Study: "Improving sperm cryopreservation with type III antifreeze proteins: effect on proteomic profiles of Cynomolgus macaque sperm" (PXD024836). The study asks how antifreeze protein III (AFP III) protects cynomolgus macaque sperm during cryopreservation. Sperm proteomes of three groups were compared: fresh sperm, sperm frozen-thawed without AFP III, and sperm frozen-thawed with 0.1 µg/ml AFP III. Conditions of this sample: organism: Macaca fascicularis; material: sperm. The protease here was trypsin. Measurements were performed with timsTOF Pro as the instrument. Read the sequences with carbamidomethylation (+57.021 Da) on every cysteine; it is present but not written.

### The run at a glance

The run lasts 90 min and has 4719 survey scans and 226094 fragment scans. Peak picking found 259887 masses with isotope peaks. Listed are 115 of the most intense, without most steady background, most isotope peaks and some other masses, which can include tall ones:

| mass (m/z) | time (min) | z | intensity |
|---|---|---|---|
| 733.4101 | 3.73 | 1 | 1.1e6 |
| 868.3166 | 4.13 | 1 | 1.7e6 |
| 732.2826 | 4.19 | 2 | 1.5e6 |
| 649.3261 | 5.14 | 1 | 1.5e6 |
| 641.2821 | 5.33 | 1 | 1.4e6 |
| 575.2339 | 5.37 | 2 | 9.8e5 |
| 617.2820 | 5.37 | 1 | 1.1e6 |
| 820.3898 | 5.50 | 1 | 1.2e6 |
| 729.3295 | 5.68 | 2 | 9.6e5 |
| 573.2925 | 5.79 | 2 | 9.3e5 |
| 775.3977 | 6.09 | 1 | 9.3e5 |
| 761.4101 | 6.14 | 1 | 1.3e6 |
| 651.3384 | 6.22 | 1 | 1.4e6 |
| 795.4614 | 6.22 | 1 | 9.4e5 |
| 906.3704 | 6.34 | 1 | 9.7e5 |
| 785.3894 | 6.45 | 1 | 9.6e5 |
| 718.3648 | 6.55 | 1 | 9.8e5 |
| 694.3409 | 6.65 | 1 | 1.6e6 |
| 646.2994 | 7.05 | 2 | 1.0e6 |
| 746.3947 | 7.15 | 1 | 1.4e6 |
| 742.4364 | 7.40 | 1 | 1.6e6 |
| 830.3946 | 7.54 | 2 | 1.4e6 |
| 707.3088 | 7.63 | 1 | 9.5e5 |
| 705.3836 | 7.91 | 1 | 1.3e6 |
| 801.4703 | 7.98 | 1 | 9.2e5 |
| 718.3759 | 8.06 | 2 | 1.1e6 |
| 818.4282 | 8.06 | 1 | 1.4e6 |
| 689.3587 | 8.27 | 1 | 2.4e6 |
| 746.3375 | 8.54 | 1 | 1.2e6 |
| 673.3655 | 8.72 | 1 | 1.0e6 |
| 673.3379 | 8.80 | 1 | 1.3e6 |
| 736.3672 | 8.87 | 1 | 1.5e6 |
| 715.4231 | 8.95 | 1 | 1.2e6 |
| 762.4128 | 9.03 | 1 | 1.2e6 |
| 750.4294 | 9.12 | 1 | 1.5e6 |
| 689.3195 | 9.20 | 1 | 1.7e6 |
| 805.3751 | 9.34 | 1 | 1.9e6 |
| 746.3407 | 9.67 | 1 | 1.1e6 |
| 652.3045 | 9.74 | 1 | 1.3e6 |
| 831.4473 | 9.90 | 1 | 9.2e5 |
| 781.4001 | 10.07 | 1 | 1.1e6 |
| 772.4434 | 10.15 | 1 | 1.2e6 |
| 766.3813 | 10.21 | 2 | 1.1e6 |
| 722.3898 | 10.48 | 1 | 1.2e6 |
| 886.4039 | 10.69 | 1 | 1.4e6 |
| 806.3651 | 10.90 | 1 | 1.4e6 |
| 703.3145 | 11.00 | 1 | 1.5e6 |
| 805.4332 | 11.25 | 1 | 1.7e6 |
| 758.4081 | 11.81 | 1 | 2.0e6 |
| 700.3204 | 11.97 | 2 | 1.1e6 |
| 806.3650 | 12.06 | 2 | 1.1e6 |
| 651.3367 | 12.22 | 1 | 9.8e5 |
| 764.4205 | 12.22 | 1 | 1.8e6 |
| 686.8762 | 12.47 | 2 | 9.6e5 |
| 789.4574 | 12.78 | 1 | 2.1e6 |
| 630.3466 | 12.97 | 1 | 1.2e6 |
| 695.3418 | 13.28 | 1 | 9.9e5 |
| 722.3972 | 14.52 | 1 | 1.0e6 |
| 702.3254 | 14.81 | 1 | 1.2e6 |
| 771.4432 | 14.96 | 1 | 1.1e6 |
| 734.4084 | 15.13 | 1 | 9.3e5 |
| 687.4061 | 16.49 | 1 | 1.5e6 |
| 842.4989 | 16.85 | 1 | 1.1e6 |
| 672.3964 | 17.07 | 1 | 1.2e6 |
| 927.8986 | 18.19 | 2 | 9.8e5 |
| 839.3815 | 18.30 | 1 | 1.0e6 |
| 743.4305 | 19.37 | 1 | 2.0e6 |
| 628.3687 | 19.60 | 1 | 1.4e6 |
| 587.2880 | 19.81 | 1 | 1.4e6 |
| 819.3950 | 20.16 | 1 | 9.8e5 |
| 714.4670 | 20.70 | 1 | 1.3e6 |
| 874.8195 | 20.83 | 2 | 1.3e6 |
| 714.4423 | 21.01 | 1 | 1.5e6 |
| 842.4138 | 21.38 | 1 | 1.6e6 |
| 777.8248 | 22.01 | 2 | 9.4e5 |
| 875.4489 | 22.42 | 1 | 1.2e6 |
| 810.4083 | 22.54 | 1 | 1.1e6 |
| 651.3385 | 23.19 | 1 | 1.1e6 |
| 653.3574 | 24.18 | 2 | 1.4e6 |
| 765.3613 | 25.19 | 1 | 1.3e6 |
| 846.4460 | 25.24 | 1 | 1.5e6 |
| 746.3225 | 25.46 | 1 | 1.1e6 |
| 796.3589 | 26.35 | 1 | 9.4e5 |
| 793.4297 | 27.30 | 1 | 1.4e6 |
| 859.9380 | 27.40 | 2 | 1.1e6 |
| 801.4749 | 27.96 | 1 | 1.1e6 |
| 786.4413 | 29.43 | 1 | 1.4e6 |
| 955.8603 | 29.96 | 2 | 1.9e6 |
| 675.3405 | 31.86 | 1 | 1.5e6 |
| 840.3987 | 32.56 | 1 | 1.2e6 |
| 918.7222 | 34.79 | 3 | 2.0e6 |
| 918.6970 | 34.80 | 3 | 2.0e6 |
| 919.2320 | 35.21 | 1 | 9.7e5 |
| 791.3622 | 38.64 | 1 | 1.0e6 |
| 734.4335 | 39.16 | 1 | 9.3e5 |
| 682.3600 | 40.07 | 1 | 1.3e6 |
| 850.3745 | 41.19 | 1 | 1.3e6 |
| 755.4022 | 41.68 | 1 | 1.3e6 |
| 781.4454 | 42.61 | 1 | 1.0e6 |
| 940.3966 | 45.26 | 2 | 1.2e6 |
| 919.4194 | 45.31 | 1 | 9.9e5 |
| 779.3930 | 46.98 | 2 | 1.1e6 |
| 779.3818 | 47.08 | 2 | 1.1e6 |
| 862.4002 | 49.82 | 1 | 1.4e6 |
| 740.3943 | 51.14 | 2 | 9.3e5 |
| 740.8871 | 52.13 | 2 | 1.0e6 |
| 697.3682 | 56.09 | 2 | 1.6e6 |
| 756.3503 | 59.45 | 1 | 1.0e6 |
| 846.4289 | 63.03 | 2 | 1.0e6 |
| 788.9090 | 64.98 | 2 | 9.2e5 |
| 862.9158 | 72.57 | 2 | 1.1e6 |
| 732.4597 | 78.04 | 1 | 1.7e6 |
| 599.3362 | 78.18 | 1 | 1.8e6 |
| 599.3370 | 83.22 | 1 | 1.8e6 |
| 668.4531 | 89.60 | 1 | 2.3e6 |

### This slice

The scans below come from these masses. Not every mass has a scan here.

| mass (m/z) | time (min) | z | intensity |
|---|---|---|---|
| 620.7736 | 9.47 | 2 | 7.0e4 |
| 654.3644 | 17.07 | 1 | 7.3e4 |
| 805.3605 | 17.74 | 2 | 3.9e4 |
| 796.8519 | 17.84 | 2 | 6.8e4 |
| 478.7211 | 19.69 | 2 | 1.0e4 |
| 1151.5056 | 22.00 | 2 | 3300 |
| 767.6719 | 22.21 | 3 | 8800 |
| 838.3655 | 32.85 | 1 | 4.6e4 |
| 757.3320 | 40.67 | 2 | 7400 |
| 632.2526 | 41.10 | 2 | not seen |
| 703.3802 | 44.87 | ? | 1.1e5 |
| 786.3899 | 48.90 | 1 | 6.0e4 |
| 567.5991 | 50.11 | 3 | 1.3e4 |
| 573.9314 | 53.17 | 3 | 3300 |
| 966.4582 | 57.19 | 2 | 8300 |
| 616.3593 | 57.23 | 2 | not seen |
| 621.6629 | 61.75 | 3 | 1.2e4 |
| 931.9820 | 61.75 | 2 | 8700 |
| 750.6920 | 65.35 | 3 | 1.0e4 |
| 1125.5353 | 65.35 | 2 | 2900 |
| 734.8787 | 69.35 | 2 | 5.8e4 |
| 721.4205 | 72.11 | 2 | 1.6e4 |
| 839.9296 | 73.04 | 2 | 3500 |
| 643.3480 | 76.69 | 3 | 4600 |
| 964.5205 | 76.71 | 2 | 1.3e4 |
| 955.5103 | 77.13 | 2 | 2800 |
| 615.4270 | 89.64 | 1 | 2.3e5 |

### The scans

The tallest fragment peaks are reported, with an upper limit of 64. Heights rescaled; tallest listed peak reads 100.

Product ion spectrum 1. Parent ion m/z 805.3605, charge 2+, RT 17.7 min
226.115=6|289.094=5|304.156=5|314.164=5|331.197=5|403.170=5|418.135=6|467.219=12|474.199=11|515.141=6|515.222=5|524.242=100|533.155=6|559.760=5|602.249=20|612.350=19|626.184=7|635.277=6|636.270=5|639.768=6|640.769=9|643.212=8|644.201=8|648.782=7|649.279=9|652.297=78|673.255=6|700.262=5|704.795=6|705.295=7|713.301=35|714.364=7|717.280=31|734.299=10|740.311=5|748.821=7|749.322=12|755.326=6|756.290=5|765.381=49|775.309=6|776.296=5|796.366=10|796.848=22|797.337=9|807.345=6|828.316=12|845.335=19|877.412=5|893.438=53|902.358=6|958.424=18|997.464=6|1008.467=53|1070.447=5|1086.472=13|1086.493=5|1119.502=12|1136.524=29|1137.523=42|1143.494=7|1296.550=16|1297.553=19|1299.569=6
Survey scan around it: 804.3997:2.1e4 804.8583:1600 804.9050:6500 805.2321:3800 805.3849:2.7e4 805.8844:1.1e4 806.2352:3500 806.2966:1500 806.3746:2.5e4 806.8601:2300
Matched peaks: 304.156 is y2 +ER; 467.219 is y3 +Y; 524.242 is y4 +G; 652.297 is y5 +Q; 765.381 is y6 +L; 893.438 is y7 +Q; 1008.467 is y8 +D; 1136.524 is y9 +Q; 1296.550 is y10 +C; 648.782 is y10 2+; 713.301 is y11 2+ +E; 748.821 is y12 2+ +A; 314.164 is b3 +LAE; 474.199 is b4 +C; 602.249 is b5 +Q; 717.280 is b6 +D; 845.335 is b7 +Q; 958.424 is b8 +L; 1086.493 is b9 +Q; 1143.494 is b10 +G; 635.277 is y5-NH3; 1119.502 is y9-NH3; 559.760 is y9-H2O 2+; 639.768 is y10-H2O 2+; 704.795 is y11-NH3 2+; 740.311 is y12-NH3 2+; 700.262 is b6-NH3; 828.316 is b7-NH3; 796.366 is precursor-H2O 2+; 796.848 is precursor-NH3 2+; 289.094 is CQ internal; 418.135 is ECQ internal; 649.279 is y10 2+ isotope; 705.295 is y11-NH3 2+ isotope; 749.322 is y12 2+ isotope; 1297.553 is y10 isotope
Candidate: LAECQDQLQGYER [99%]

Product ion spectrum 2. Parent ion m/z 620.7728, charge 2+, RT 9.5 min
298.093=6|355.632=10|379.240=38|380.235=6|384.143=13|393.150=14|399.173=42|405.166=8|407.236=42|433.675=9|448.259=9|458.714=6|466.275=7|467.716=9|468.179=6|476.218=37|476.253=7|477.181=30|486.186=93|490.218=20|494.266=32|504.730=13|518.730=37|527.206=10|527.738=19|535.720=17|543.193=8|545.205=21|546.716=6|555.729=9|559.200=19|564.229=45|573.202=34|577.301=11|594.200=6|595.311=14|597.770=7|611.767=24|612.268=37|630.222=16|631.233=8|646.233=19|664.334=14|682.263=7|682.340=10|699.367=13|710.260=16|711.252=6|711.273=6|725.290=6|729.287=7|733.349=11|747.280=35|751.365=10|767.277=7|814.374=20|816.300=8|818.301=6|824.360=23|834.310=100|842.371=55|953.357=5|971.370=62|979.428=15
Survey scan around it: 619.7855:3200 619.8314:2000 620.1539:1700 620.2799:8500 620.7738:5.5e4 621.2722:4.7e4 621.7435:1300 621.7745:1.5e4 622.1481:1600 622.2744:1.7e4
Matched peaks: 399.173 is y3 +HGW; 559.200 is y4 +C; 646.233 is y5 +S; 747.280 is y6 +T; 834.310 is y7 +S; 971.370 is y8 +H; 486.186 is y8 2+; 535.720 is y9 2+ +V; 564.229 is y10 2+ +G; 407.236 is b4; 494.266 is b5 +S; 595.311 is b6 +T; 682.340 is b7 +S; 842.371 is b8 +C; 979.428 is b9 +H; 490.218 is b9 2+; 518.730 is b10 2+ +G; 816.300 is y7-H2O; 953.357 is y8-H2O; 477.181 is y8-H2O 2+; 476.253 is b5-H2O; 577.301 is b6-H2O; 664.334 is b7-H2O; 824.360 is b8-H2O; 379.240 is a4; 466.275 is a5; 814.374 is a8; 611.767 is precursor-H2O 2+; 298.093 is CH internal
Candidate: LGVHSTSCHGW [99%]

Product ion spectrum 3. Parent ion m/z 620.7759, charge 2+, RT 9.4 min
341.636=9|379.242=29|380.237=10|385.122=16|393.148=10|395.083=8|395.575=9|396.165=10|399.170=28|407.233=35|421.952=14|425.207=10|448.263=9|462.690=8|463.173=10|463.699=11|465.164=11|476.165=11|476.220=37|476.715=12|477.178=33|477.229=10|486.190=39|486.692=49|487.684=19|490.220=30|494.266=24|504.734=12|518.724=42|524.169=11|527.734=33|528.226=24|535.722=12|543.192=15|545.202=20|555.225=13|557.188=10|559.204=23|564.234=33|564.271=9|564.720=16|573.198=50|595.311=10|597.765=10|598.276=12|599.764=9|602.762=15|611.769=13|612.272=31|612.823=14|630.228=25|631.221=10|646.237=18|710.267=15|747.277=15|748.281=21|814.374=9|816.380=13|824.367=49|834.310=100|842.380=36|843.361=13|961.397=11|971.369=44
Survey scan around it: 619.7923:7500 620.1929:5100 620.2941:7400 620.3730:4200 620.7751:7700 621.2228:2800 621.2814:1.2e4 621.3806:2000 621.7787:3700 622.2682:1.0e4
The same precursor as scan 2 and at about the same time. Shared peaks include that scan's y4, y5, y6, y7, y8, y8 2+, y9 2+ and y10 2+.
Matched peaks: 399.170 is y3 +HGW; 559.204 is y4 +C; 646.237 is y5 +S; 747.277 is y6 +T; 834.310 is y7 +S; 971.369 is y8 +H; 486.190 is y8 2+; 535.722 is y9 2+ +V; 564.234 is y10 2+ +G; 407.233 is b4; 494.266 is b5 +S; 595.311 is b6 +T; 842.380 is b8 +SC; 490.220 is b9 2+ +H; 518.724 is b10 2+ +G; 477.178 is y8-H2O 2+; 555.225 is y10-H2O 2+; 824.367 is b8-H2O; 379.242 is a4; 814.374 is a8; 611.769 is precursor-H2O 2+; 612.272 is precursor-NH3 2+; 385.122 is SCH internal; 425.207 is VHST internal
Candidate: LGVHSTSCHGW [99%]

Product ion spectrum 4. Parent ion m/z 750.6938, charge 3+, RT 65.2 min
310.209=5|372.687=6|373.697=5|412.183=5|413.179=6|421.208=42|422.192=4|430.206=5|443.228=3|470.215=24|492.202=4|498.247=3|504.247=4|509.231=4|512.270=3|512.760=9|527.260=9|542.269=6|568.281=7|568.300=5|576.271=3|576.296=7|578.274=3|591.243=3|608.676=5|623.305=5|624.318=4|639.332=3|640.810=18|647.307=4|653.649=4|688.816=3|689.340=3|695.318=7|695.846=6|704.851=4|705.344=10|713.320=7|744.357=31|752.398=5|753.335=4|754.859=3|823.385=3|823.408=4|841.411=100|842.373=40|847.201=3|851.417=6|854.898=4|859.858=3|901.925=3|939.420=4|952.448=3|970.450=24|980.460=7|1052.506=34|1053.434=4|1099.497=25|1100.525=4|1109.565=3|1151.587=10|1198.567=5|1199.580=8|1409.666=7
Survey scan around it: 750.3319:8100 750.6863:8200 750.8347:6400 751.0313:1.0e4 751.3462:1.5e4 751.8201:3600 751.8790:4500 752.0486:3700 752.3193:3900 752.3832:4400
Matched peaks: 576.271 is y4; 647.307 is y5 +A; 744.357 is y6 +P; 372.687 is y6 2+; 841.411 is y7 +P; 421.208 is y7 2+; 970.450 is y8 +E; 1099.497 is y9 +E; 1198.567 is y10 +V; 704.851 is y12 2+ +PL; 430.206 is b3 +DWK; 527.260 is b4 +P; 713.320 is b5 +W; 842.373 is b6 +E; 939.420 is b7 +P; 470.215 is b7 2+; 1052.506 is b8 +L; 1151.587 is b9 +V; 576.296 is b9 2+; 640.810 is b10 2+ +E; 1409.666 is b11 +E; 705.344 is b11 2+; 823.408 is y7-H2O; 952.448 is y8-H2O; 695.846 is y12-H2O 2+; 901.925 is y15-H2O 2+; 413.179 is b3-NH3; 695.318 is b5-H2O; 310.209 is PLV internal; 509.231 is PPADQ internal
Candidate: DWKPWEPLVEEPPADQWK [99%]

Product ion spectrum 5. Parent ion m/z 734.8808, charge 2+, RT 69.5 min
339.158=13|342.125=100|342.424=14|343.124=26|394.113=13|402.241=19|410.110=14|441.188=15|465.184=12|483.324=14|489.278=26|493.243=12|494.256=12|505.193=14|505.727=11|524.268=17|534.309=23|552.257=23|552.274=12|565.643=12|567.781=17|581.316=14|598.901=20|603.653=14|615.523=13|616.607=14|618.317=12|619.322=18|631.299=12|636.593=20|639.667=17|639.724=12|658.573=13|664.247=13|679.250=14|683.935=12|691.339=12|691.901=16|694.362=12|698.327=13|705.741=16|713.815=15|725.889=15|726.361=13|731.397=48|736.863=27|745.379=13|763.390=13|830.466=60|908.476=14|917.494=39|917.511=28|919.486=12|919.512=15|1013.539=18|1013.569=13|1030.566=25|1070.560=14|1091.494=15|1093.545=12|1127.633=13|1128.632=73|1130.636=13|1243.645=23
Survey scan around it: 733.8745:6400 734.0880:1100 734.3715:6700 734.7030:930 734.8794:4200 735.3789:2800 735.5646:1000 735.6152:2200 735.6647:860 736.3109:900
Matched peaks: 402.241 is y3 +LNR; 489.278 is y4 +S; 618.317 is y5 +E; 731.397 is y6 +L; 830.466 is y7 +V; 917.511 is y8 +S; 1030.566 is y9 +L; 1127.633 is y10 +P; 342.125 is b3 +PED; 552.257 is b5 +PL; 1013.569 is y9-NH3; 524.268 is a5; 725.889 is precursor-H2O 2+; 726.361 is precursor-NH3 2+
Candidate: PEDPLSVLESLNR [99%]

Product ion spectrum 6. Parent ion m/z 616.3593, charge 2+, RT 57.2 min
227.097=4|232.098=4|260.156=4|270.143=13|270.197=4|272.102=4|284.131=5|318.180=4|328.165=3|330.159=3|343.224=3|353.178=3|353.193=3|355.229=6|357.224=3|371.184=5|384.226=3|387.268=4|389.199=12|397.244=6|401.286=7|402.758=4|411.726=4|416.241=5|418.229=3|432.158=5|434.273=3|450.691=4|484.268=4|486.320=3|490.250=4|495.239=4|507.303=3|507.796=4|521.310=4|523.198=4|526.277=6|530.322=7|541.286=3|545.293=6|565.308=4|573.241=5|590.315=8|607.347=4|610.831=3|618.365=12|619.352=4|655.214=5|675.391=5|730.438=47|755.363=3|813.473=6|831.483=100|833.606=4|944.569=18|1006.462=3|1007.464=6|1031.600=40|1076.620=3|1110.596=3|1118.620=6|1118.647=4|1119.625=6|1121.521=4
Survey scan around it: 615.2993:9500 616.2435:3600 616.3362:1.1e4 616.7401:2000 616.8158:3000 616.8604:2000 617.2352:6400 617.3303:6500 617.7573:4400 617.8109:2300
Matched peaks: 401.286 is y3 +LIR; 530.322 is y4 +E; 730.438 is y6 +LS; 831.483 is y7 +T; 416.241 is y7 2+; 944.569 is y8 +I; 1031.600 is y9 +S; 1118.647 is y10 +S; 813.473 is y7-H2O; 507.303 is y9-H2O 2+; 507.796 is y9-NH3 2+; 270.143 is b3-H2O; 484.268 is b5-H2O; 260.156 is a3; 607.347 is precursor-H2O 2+; 389.199 is SSIT internal
Candidate: LSSITLSELIR [99%]

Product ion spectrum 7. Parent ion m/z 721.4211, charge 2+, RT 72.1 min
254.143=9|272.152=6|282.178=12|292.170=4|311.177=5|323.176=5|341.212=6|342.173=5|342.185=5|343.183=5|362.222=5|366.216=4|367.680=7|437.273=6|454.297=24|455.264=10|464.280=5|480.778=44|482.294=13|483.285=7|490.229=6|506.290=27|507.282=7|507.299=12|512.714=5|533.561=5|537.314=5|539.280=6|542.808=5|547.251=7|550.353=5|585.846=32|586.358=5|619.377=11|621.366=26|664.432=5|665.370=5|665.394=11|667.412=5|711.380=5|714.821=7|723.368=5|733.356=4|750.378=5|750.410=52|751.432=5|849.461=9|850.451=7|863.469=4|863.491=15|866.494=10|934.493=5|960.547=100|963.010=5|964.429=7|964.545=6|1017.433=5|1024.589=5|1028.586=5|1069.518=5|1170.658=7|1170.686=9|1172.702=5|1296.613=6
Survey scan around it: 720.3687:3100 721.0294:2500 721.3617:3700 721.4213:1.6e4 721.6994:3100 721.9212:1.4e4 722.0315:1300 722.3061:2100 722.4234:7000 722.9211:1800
Matched peaks: 506.290 is y4; 619.377 is y5 +L; 750.410 is y6 +M; 863.491 is y7 +I; 960.547 is y8 +P; 480.778 is y8 2+; 537.314 is y9 2+ +L; 1170.686 is y10 +P; 585.846 is y10 2+; 621.366 is y11 2+ +A; 482.294 is b5; 254.143 is b3-H2O; 464.280 is b5-H2O; 454.297 is a5; 282.178 is APL internal; 455.264 is LPIM internal; 665.394 is PLPIML internal
Candidate: LSAPLPIMLPVYK [99%]

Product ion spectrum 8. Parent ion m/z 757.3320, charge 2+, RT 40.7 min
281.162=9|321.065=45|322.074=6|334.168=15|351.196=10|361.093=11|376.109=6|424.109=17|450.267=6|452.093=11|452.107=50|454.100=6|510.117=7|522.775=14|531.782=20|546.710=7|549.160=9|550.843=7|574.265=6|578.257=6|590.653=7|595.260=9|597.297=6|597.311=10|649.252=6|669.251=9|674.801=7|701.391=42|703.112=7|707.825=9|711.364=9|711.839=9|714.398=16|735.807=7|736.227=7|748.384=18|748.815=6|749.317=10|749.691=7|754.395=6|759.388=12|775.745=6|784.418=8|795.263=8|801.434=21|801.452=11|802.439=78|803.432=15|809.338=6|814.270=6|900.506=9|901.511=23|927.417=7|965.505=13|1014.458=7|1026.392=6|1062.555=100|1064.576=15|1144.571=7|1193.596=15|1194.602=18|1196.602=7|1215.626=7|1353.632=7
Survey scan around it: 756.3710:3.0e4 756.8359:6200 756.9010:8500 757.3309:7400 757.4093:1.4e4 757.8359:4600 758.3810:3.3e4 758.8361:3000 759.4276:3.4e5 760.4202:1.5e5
Matched peaks: 701.391 is y6; 351.196 is y6 2+; 802.439 is y7 +T; 965.505 is y8 +Y; 1062.555 is y9 +P; 531.782 is y9 2+; 1193.596 is y10 +M; 597.311 is y10 2+; 1353.632 is y11 +C; 321.065 is b2 +CC; 452.107 is b3 +M; 549.160 is b4 +P; 784.418 is y7-H2O; 522.775 is y9-H2O 2+; 795.263 is b6-H2O; 424.109 is a3; 748.815 is precursor-NH3 2+; 749.317 is precursor-NH3 2+ isotope; 1194.602 is y10 isotope
Candidate: CCMPYTPICIAK [99%]

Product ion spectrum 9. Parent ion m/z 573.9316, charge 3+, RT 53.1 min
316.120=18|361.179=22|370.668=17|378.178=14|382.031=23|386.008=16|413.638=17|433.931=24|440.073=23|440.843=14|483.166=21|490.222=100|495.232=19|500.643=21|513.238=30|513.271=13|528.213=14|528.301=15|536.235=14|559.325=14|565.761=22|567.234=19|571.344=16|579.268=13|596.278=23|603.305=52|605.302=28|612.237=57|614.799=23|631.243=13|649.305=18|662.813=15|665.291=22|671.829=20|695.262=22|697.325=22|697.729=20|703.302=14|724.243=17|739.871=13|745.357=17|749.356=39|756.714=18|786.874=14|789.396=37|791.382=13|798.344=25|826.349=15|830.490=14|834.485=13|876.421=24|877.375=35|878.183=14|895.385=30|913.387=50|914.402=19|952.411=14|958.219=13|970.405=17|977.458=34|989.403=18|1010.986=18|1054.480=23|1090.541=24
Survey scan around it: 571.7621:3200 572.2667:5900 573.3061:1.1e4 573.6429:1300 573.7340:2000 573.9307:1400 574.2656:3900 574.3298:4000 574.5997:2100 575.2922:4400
Matched peaks: 361.179 is y3 +DAR; 490.222 is y4 +E; 603.305 is y5 +L; 789.396 is y6 +W; 876.421 is y7 +S; 977.458 is y8 +T; 1090.541 is y9 +L; 671.829 is y11 2+ +N(deam)H; 745.357 is y12 2+ +F; 605.302 is y10-H2O 2+; 662.813 is y11-H2O 2+; 786.874 is y13-H2O 2+; 612.237 is b5-H2O; 913.387 is b8-H2O; 914.402 is b8-NH3; 513.238 is FN(deam)HL internal
Candidate: ETFN(deam)HLTSWLEDAR [85%]

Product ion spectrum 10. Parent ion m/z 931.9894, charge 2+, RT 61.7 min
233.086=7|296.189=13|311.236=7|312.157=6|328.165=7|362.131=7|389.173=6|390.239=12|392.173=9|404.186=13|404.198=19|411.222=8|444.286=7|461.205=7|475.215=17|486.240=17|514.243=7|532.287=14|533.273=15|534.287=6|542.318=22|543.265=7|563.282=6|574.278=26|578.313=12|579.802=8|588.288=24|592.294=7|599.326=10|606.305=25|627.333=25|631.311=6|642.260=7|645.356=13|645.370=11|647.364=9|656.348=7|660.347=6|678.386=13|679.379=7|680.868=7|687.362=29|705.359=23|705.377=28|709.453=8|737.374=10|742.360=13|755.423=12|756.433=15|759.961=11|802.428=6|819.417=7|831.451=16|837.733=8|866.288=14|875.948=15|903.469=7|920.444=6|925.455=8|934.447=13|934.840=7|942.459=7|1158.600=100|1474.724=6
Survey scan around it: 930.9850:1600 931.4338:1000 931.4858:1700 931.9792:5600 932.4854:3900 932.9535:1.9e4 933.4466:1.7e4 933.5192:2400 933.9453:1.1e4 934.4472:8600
Matched peaks: 404.198 is y3 +PCK; 532.287 is y4 +K; 645.370 is y5 +L; 831.451 is y6 +W; 1158.600 is y9 +PVM; 579.802 is y9 2+; 737.374 is y12 2+ +DTV; 390.239 is b3 +ILY; 606.305 is b5 +DT; 705.377 is b6 +V; 802.428 is b7 +P; 588.288 is b5-H2O; 687.362 is b6-H2O; 578.313 is a5; 328.165 is PVM internal; 514.243 is PVMW internal; 755.423 is PVMWLK internal
Candidate: ILYDTVPVMWLKPCK [99%]

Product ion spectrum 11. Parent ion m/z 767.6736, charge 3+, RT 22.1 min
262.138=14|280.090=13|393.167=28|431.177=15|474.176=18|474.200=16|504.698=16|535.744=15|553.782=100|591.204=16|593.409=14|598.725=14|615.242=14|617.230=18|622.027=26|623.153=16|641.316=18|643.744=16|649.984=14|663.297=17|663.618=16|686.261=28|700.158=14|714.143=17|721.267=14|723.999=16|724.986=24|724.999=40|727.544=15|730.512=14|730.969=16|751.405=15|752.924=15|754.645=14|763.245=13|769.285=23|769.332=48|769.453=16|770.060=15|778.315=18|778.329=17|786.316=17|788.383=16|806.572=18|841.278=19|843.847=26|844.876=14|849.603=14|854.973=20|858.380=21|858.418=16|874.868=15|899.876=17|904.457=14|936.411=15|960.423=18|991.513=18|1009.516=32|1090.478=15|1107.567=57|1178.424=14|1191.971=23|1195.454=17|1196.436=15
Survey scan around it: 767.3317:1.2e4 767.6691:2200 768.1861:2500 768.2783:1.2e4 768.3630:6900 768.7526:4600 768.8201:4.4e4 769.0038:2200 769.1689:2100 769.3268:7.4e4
Matched peaks: 641.316 is y5; 1009.516 is y9; 553.782 is y10 2+ +P; 723.999 is y19 3+; 686.261 is b6; 1195.454 is b10; 991.513 is y9-H2O
Candidate: MPACEPVCSYPPSIAHGHYK [60%]

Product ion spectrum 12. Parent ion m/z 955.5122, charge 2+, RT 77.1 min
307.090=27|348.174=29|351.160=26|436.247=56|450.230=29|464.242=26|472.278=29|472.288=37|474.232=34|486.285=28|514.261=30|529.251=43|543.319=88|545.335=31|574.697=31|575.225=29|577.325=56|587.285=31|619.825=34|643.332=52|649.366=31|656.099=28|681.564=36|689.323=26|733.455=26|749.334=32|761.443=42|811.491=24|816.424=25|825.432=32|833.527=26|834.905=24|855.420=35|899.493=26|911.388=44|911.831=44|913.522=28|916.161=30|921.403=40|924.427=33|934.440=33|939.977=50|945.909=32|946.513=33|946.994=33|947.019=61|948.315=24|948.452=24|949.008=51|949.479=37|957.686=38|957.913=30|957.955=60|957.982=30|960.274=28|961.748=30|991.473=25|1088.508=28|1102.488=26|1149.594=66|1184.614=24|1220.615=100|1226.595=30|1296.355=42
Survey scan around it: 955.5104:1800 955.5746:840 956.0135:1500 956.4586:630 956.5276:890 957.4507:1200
Matched peaks: 472.288 is y4; 543.319 is y5 +A; 949.479 is y8 +ENY; 1149.594 is y10 +SL; 1220.615 is y11 +A; 577.325 is b6; 761.443 is b8 +IA; 733.455 is a8; 946.513 is precursor-H2O 2+; 947.019 is precursor-NH3 2+
Candidate: LPN(-nh3)GLVIASLENYAPLSR [35%]

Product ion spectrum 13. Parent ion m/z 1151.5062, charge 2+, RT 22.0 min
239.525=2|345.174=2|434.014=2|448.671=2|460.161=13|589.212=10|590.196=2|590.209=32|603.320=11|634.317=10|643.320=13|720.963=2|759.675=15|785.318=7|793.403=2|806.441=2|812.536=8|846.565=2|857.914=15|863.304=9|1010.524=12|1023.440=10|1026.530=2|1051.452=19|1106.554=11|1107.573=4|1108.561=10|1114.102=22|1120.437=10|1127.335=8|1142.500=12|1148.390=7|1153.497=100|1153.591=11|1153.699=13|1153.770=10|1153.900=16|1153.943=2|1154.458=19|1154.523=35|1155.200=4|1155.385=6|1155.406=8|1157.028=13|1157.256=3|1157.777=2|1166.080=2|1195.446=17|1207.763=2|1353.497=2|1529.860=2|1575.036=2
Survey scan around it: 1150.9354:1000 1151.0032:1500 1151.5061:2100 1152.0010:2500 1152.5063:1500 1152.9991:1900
Matched peaks: 1106.554 is y10; 460.161 is b4; 785.318 is b7 +EPV; 1195.446 is b10 +CSY; 1142.500 is precursor-NH3 2+
Candidate: MPACEPVCSYPPSIAHGHYK selected as M+1 [60%]

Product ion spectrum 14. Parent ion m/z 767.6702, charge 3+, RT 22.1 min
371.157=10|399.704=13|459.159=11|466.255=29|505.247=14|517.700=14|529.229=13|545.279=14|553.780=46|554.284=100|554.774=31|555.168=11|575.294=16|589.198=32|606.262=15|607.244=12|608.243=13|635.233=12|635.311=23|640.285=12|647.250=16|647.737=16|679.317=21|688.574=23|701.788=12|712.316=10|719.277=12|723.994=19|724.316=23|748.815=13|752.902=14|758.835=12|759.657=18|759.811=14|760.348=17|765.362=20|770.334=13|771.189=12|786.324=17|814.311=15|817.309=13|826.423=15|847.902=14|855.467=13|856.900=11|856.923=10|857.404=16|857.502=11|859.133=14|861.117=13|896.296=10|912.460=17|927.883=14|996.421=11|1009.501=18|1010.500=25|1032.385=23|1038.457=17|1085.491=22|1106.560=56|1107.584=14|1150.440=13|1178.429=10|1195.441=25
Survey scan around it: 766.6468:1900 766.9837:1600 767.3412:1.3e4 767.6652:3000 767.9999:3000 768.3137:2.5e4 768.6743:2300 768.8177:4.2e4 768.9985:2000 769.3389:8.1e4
Matched peaks: 912.460 is y8; 1009.501 is y9 +P; 1106.560 is y10 +P; 553.780 is y10 2+; 635.311 is y11 2+ +Y; 758.835 is y13 2+ +CS; 856.923 is y15 2+ +PV; 1085.491 is y19 2+; 723.994 is y19 3+; 589.198 is b5; 1032.385 is b9; 1195.441 is b10 +Y; 927.883 is b17 2+; 996.421 is b18 2+ +H; 545.279 is y10-NH3 2+; 847.902 is y15-H2O 2+; 607.244 is PVCSY internal
Candidate: MPACEPVCSYPPSIAHGHYK [90%]

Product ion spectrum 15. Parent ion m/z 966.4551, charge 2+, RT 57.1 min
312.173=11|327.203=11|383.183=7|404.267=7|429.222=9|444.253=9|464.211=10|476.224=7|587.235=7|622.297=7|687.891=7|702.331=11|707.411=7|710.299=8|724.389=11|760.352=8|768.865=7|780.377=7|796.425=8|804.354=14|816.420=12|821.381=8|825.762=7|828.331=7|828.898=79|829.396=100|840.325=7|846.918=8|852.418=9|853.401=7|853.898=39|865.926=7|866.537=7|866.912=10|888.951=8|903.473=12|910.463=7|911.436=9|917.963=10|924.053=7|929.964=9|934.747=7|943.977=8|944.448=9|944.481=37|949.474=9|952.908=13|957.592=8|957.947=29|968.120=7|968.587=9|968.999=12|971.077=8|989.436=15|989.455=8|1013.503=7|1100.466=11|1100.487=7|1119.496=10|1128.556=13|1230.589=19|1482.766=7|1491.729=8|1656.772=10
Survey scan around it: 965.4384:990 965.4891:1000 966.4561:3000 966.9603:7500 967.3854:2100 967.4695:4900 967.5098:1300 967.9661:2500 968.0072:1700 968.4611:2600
Matched peaks: 312.173 is y2 +HR; 804.354 is y6; 989.436 is y8 +GQ; 1230.589 is y10 +LQ; 780.377 is y13 2+ +VTE; 1656.772 is y14 +P; 828.898 is y14 2+; 702.331 is b6; 1128.556 is b10; 1491.729 is b13 +TDF; 1100.466 is y9-NH3; 957.947 is precursor-NH3 2+; 829.396 is y14 2+ isotope
Candidate: FQPVTELQGQTDFEHR [85%]

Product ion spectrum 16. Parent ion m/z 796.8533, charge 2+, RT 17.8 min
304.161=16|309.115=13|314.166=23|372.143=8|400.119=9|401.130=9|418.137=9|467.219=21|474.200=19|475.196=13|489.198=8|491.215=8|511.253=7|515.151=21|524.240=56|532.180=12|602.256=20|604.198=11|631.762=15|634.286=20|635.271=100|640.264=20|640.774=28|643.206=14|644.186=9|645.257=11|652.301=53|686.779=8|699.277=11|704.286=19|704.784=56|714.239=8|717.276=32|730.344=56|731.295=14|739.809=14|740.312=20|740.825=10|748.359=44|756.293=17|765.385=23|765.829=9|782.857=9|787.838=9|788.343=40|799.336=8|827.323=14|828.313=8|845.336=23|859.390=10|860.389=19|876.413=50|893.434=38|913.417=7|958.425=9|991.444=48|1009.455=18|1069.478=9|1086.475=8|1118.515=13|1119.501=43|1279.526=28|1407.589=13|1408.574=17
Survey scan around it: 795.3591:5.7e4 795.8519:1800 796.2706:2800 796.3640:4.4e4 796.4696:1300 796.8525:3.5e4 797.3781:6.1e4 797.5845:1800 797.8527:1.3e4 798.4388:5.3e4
Matched peaks: 304.161 is y2 +ER; 467.219 is y3 +Y; 524.240 is y4 +G; 635.271 is y5 +Q(-nh3); 748.359 is y6 +L; 876.413 is y7 +Q; 991.444 is y8 +D; 1119.501 is y9 +Q; 1279.526 is y10 +C; 640.264 is y10 2+; 1408.574 is y11 +E; 704.784 is y11 2+; 740.312 is y12 2+ +A; 314.166 is b3 +LAE; 474.200 is b4 +C; 602.256 is b5 +Q; 717.276 is b6 +D; 845.336 is b7 +Q; 958.425 is b8 +L; 1069.478 is b9 +Q(-nh3); 730.344 is y6-H2O; 859.390 is y7-NH3; 631.762 is y10-NH3 2+; 731.295 is y12-H2O 2+; 699.277 is b6-H2O; 827.323 is b7-H2O; 828.313 is b7-NH3; 787.838 is precursor-H2O 2+; 788.343 is precursor-NH3 2+; 418.137 is ECQ internal; 532.180 is CQDQ internal
Candidate: LAECQDQLQ(-nh3)GYER [25%]; alternatively LAECQDQ(-nh3)LQGYER [10%]
The doubt is over which residue is modified.

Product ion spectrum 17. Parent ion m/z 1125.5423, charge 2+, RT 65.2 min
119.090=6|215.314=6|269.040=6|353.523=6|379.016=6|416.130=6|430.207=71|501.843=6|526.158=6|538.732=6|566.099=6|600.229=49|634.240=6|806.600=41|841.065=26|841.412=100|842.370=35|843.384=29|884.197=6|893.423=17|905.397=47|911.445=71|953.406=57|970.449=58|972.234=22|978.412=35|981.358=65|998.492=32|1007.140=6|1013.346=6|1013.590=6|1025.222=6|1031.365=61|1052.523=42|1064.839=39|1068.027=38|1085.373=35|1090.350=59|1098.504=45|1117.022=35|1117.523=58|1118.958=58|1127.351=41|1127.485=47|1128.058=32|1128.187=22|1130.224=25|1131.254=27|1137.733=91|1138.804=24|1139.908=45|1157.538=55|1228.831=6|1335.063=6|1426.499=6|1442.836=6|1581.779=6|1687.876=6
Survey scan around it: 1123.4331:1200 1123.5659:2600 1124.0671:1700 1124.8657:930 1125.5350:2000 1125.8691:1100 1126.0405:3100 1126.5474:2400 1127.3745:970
The same neutral mass as scan 4, at another charge and at about the same time. The peaks in common include scan 4's b3, b6, b8, y7 and y8.
Matched peaks: 841.412 is y7; 970.449 is y8 +E; 1068.027 is y17 2+; 430.207 is b3 +DWK; 842.370 is b6 +PWE; 1052.523 is b8 +PL; 1117.022 is precursor-NH3 2+; 1117.523 is precursor-NH3 2+ isotope
Candidate: DWKPWEPLVEEPPADQWK [90%]

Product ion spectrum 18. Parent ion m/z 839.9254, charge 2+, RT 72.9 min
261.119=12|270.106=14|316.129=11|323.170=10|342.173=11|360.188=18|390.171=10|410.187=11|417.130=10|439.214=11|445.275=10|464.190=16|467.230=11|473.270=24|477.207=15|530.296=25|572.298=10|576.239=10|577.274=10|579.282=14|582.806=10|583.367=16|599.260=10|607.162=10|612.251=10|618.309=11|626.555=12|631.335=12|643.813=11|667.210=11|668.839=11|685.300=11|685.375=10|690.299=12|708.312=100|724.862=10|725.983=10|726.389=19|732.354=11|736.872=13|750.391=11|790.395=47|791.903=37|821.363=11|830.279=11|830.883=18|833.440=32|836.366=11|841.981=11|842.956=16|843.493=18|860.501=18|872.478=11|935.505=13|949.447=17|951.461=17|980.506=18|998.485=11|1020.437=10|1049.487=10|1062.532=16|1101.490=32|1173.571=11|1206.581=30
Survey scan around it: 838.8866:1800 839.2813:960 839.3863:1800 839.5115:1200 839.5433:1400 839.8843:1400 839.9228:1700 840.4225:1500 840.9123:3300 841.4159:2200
Matched peaks: 464.190 is y4; 708.312 is y6 +PF; 836.366 is y7 +Q; 949.447 is y8 +L; 1062.532 is y9 +L; 1206.581 is y11 +SG; 790.395 is y14 2+ +PYL; 360.188 is b3 +VPY; 473.270 is b4 +L; 843.493 is b8; 690.299 is y6-H2O; 342.173 is b3-H2O; 445.275 is a4; 631.335 is PYLSGL internal
Candidate: VPYLSGLLQPFSDDK [45%]; alternatively VPYLGSLLQPFSDDK [45%]
The evidence is split between these peptides.

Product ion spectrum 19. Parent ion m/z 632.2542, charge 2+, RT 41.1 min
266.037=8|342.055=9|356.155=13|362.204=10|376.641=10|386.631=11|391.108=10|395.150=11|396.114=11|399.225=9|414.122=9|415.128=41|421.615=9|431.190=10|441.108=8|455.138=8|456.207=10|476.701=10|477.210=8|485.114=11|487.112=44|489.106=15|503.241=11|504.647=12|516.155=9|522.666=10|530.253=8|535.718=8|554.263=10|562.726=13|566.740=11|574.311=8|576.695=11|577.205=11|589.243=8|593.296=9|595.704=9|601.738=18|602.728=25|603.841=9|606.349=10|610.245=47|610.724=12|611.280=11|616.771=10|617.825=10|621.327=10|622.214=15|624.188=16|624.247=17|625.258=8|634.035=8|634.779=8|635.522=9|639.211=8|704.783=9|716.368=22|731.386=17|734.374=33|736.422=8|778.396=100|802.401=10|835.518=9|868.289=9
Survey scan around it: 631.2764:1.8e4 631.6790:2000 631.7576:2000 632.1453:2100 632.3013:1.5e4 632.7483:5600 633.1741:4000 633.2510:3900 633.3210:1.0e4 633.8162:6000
Matched peaks: no assignments
Candidate: unidentified

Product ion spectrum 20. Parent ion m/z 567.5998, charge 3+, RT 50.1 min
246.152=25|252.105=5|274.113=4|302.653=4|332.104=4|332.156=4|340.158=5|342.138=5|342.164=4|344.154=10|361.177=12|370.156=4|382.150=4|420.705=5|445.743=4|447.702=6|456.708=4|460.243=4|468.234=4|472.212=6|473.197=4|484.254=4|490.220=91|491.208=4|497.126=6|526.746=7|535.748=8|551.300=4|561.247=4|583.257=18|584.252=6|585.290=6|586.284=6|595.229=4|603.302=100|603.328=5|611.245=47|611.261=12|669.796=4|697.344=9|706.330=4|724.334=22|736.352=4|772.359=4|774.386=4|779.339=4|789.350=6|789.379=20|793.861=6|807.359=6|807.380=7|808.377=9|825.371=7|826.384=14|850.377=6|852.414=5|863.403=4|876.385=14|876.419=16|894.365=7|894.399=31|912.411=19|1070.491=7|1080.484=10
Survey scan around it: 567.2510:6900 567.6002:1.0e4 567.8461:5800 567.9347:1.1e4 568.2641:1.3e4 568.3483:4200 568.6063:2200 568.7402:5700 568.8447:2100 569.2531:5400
Against scan 9, this peptide measures about 19.00 Da lighter. Shared peaks include scan 9's y3, y4, y5, y6 and y7.
Matched peaks: 246.152 is y2 +AR; 361.177 is y3 +D; 490.220 is y4 +E; 603.302 is y5 +L; 789.379 is y6 +W; 876.419 is y7 +S; 611.245 is b5; 724.334 is b6 +L; 825.371 is b7 +T; 912.411 is b8 +S; 456.708 is b8 2+; 344.154 is y3-NH3; 472.212 is y4-H2O; 473.197 is y4-NH3; 585.290 is y5-H2O; 772.359 is y6-NH3; 342.138 is b3-H2O; 706.330 is b6-H2O; 894.399 is b8-H2O; 447.702 is b8-H2O 2+; 1080.484 is b9-H2O; 332.156 is a3; 583.257 is a5; 252.105 is NH internal; 274.113 is SW internal
Candidate: (pyro)-ETFNHLTSWLEDAR [65%]

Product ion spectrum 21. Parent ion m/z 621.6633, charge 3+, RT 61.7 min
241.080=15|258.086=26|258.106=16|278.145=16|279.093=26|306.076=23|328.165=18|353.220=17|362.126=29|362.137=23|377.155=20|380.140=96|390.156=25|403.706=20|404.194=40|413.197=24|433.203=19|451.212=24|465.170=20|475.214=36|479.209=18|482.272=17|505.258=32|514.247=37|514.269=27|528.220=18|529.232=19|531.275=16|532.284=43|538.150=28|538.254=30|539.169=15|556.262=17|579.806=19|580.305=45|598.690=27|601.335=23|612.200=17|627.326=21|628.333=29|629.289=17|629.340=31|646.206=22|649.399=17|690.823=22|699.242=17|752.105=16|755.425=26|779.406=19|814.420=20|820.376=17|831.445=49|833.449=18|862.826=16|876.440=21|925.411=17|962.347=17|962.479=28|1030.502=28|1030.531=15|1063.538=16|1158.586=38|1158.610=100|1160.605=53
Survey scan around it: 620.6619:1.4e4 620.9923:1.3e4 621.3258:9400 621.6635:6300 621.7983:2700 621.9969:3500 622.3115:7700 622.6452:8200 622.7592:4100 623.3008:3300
The same neutral mass as scan 10, at another charge and at about the same time. Shared peaks include that scan's y3, y4, y6, y9 and y9 2+.
Matched peaks: 404.194 is y3 +PCK; 532.284 is y4 +K; 831.445 is y6 +WL; 962.479 is y7 +M; 531.275 is y8 2+ +V; 1158.610 is y9 +P; 579.806 is y9 2+; 629.340 is y10 2+ +V; 505.258 is b4; 628.333 is y5-NH3; 814.420 is y6-NH3; 328.165 is PVM internal; 380.140 is YDT internal; 413.197 is DTVP internal; 479.209 is YDTV internal; 627.326 is PVMWL internal
Candidate: ILYDTVPVMWLKPCK [99%]

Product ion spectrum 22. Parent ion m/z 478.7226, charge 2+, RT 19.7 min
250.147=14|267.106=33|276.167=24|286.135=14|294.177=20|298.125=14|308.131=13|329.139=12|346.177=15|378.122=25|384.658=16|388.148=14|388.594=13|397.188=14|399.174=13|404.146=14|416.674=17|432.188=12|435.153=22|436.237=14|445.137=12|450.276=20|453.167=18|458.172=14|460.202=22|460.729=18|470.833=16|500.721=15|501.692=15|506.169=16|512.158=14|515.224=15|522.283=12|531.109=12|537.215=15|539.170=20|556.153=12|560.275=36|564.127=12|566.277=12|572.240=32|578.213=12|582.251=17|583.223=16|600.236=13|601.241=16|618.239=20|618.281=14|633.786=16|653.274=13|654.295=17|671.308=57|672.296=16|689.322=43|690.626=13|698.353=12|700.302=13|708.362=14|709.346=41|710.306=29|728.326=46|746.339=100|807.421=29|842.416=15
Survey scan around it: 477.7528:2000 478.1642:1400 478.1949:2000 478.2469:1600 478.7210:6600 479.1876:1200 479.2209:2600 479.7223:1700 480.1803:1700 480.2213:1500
Matched peaks: 294.177 is y2 +FK; 560.275 is y4 +EH; 689.322 is y5 +E; 746.339 is y6 +G; 671.308 is y5-H2O; 672.296 is y5-NH3; 728.326 is y6-H2O; 842.416 is y7-NH3
Candidate: D(-h2o)LGEEHFK [20%]; alternatively DLGE(-h2o)EHFK [15%]
The doubt is over which residue is modified.

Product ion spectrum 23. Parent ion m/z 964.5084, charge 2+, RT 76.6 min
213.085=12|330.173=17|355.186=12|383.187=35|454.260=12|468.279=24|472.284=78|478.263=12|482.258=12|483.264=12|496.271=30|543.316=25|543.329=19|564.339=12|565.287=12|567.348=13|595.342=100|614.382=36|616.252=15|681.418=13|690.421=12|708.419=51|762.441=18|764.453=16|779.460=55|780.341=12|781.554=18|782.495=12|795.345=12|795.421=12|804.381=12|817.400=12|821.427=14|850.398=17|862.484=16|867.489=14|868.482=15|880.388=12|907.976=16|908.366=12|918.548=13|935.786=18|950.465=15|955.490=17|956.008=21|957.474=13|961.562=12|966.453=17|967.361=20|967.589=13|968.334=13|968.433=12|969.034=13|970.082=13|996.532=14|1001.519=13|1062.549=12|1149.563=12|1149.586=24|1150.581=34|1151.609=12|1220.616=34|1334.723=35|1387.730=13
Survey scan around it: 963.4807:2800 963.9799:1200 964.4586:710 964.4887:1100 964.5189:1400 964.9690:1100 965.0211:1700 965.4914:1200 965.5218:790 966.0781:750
Matched peaks: 472.284 is y4; 543.329 is y5 +A; 1062.549 is y9; 1149.586 is y10 +S; 1220.616 is y11 +A; 907.976 is y17 2+; 383.187 is b4; 496.271 is b5 +L; 595.342 is b6 +V; 708.419 is b7 +I; 779.460 is b8 +A; 478.263 is b5-H2O; 690.421 is b7-H2O; 762.441 is b8-NH3; 961.562 is b10-H2O; 468.279 is a5; 567.348 is a6; 956.008 is precursor-NH3 2+; 213.085 is PN(deam) internal; 482.258 is PN(deam)GLV internal; 1150.581 is y10 isotope
Candidate: LPN(deam)GLVIASLENYAPLSR [85%]

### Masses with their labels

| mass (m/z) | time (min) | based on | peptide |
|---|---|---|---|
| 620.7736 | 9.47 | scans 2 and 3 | LGVHSTSCHGW |
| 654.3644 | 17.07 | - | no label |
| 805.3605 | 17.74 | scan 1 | LAECQDQLQGYER |
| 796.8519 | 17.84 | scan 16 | LAECQDQLQ(-nh3)GYER (only a guess) |
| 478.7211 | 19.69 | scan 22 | D(-h2o)LGEEHFK (only a guess) |
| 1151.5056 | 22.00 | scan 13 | MPACEPVCSYPPSIAHGHYK selected as M+1 (uncertain) |
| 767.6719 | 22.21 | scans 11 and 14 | MPACEPVCSYPPSIAHGHYK |
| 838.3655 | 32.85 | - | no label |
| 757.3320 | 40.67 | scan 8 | CCMPYTPICIAK |
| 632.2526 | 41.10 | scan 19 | no label |
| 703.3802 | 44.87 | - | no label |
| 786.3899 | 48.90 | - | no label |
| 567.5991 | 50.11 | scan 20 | (pyro)-ETFNHLTSWLEDAR (uncertain) |
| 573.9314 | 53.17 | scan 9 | ETFN(deam)HLTSWLEDAR |
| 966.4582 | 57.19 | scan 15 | FQPVTELQGQTDFEHR |
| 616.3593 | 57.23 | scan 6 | LSSITLSELIR |
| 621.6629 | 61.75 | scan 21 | ILYDTVPVMWLKPCK |
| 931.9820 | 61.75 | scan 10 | ILYDTVPVMWLKPCK |
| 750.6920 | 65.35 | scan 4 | DWKPWEPLVEEPPADQWK |
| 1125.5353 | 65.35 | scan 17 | DWKPWEPLVEEPPADQWK |
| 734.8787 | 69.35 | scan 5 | PEDPLSVLESLNR |
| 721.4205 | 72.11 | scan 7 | LSAPLPIMLPVYK |
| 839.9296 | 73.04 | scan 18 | VPYLSGLLQPFSDDK (only a guess) |
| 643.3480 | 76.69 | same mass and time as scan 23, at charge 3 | LPN(deam)GLVIASLENYAPLSR |
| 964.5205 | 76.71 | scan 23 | LPN(deam)GLVIASLENYAPLSR |
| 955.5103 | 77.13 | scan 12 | LPN(-nh3)GLVIASLENYAPLSR (only a guess) |
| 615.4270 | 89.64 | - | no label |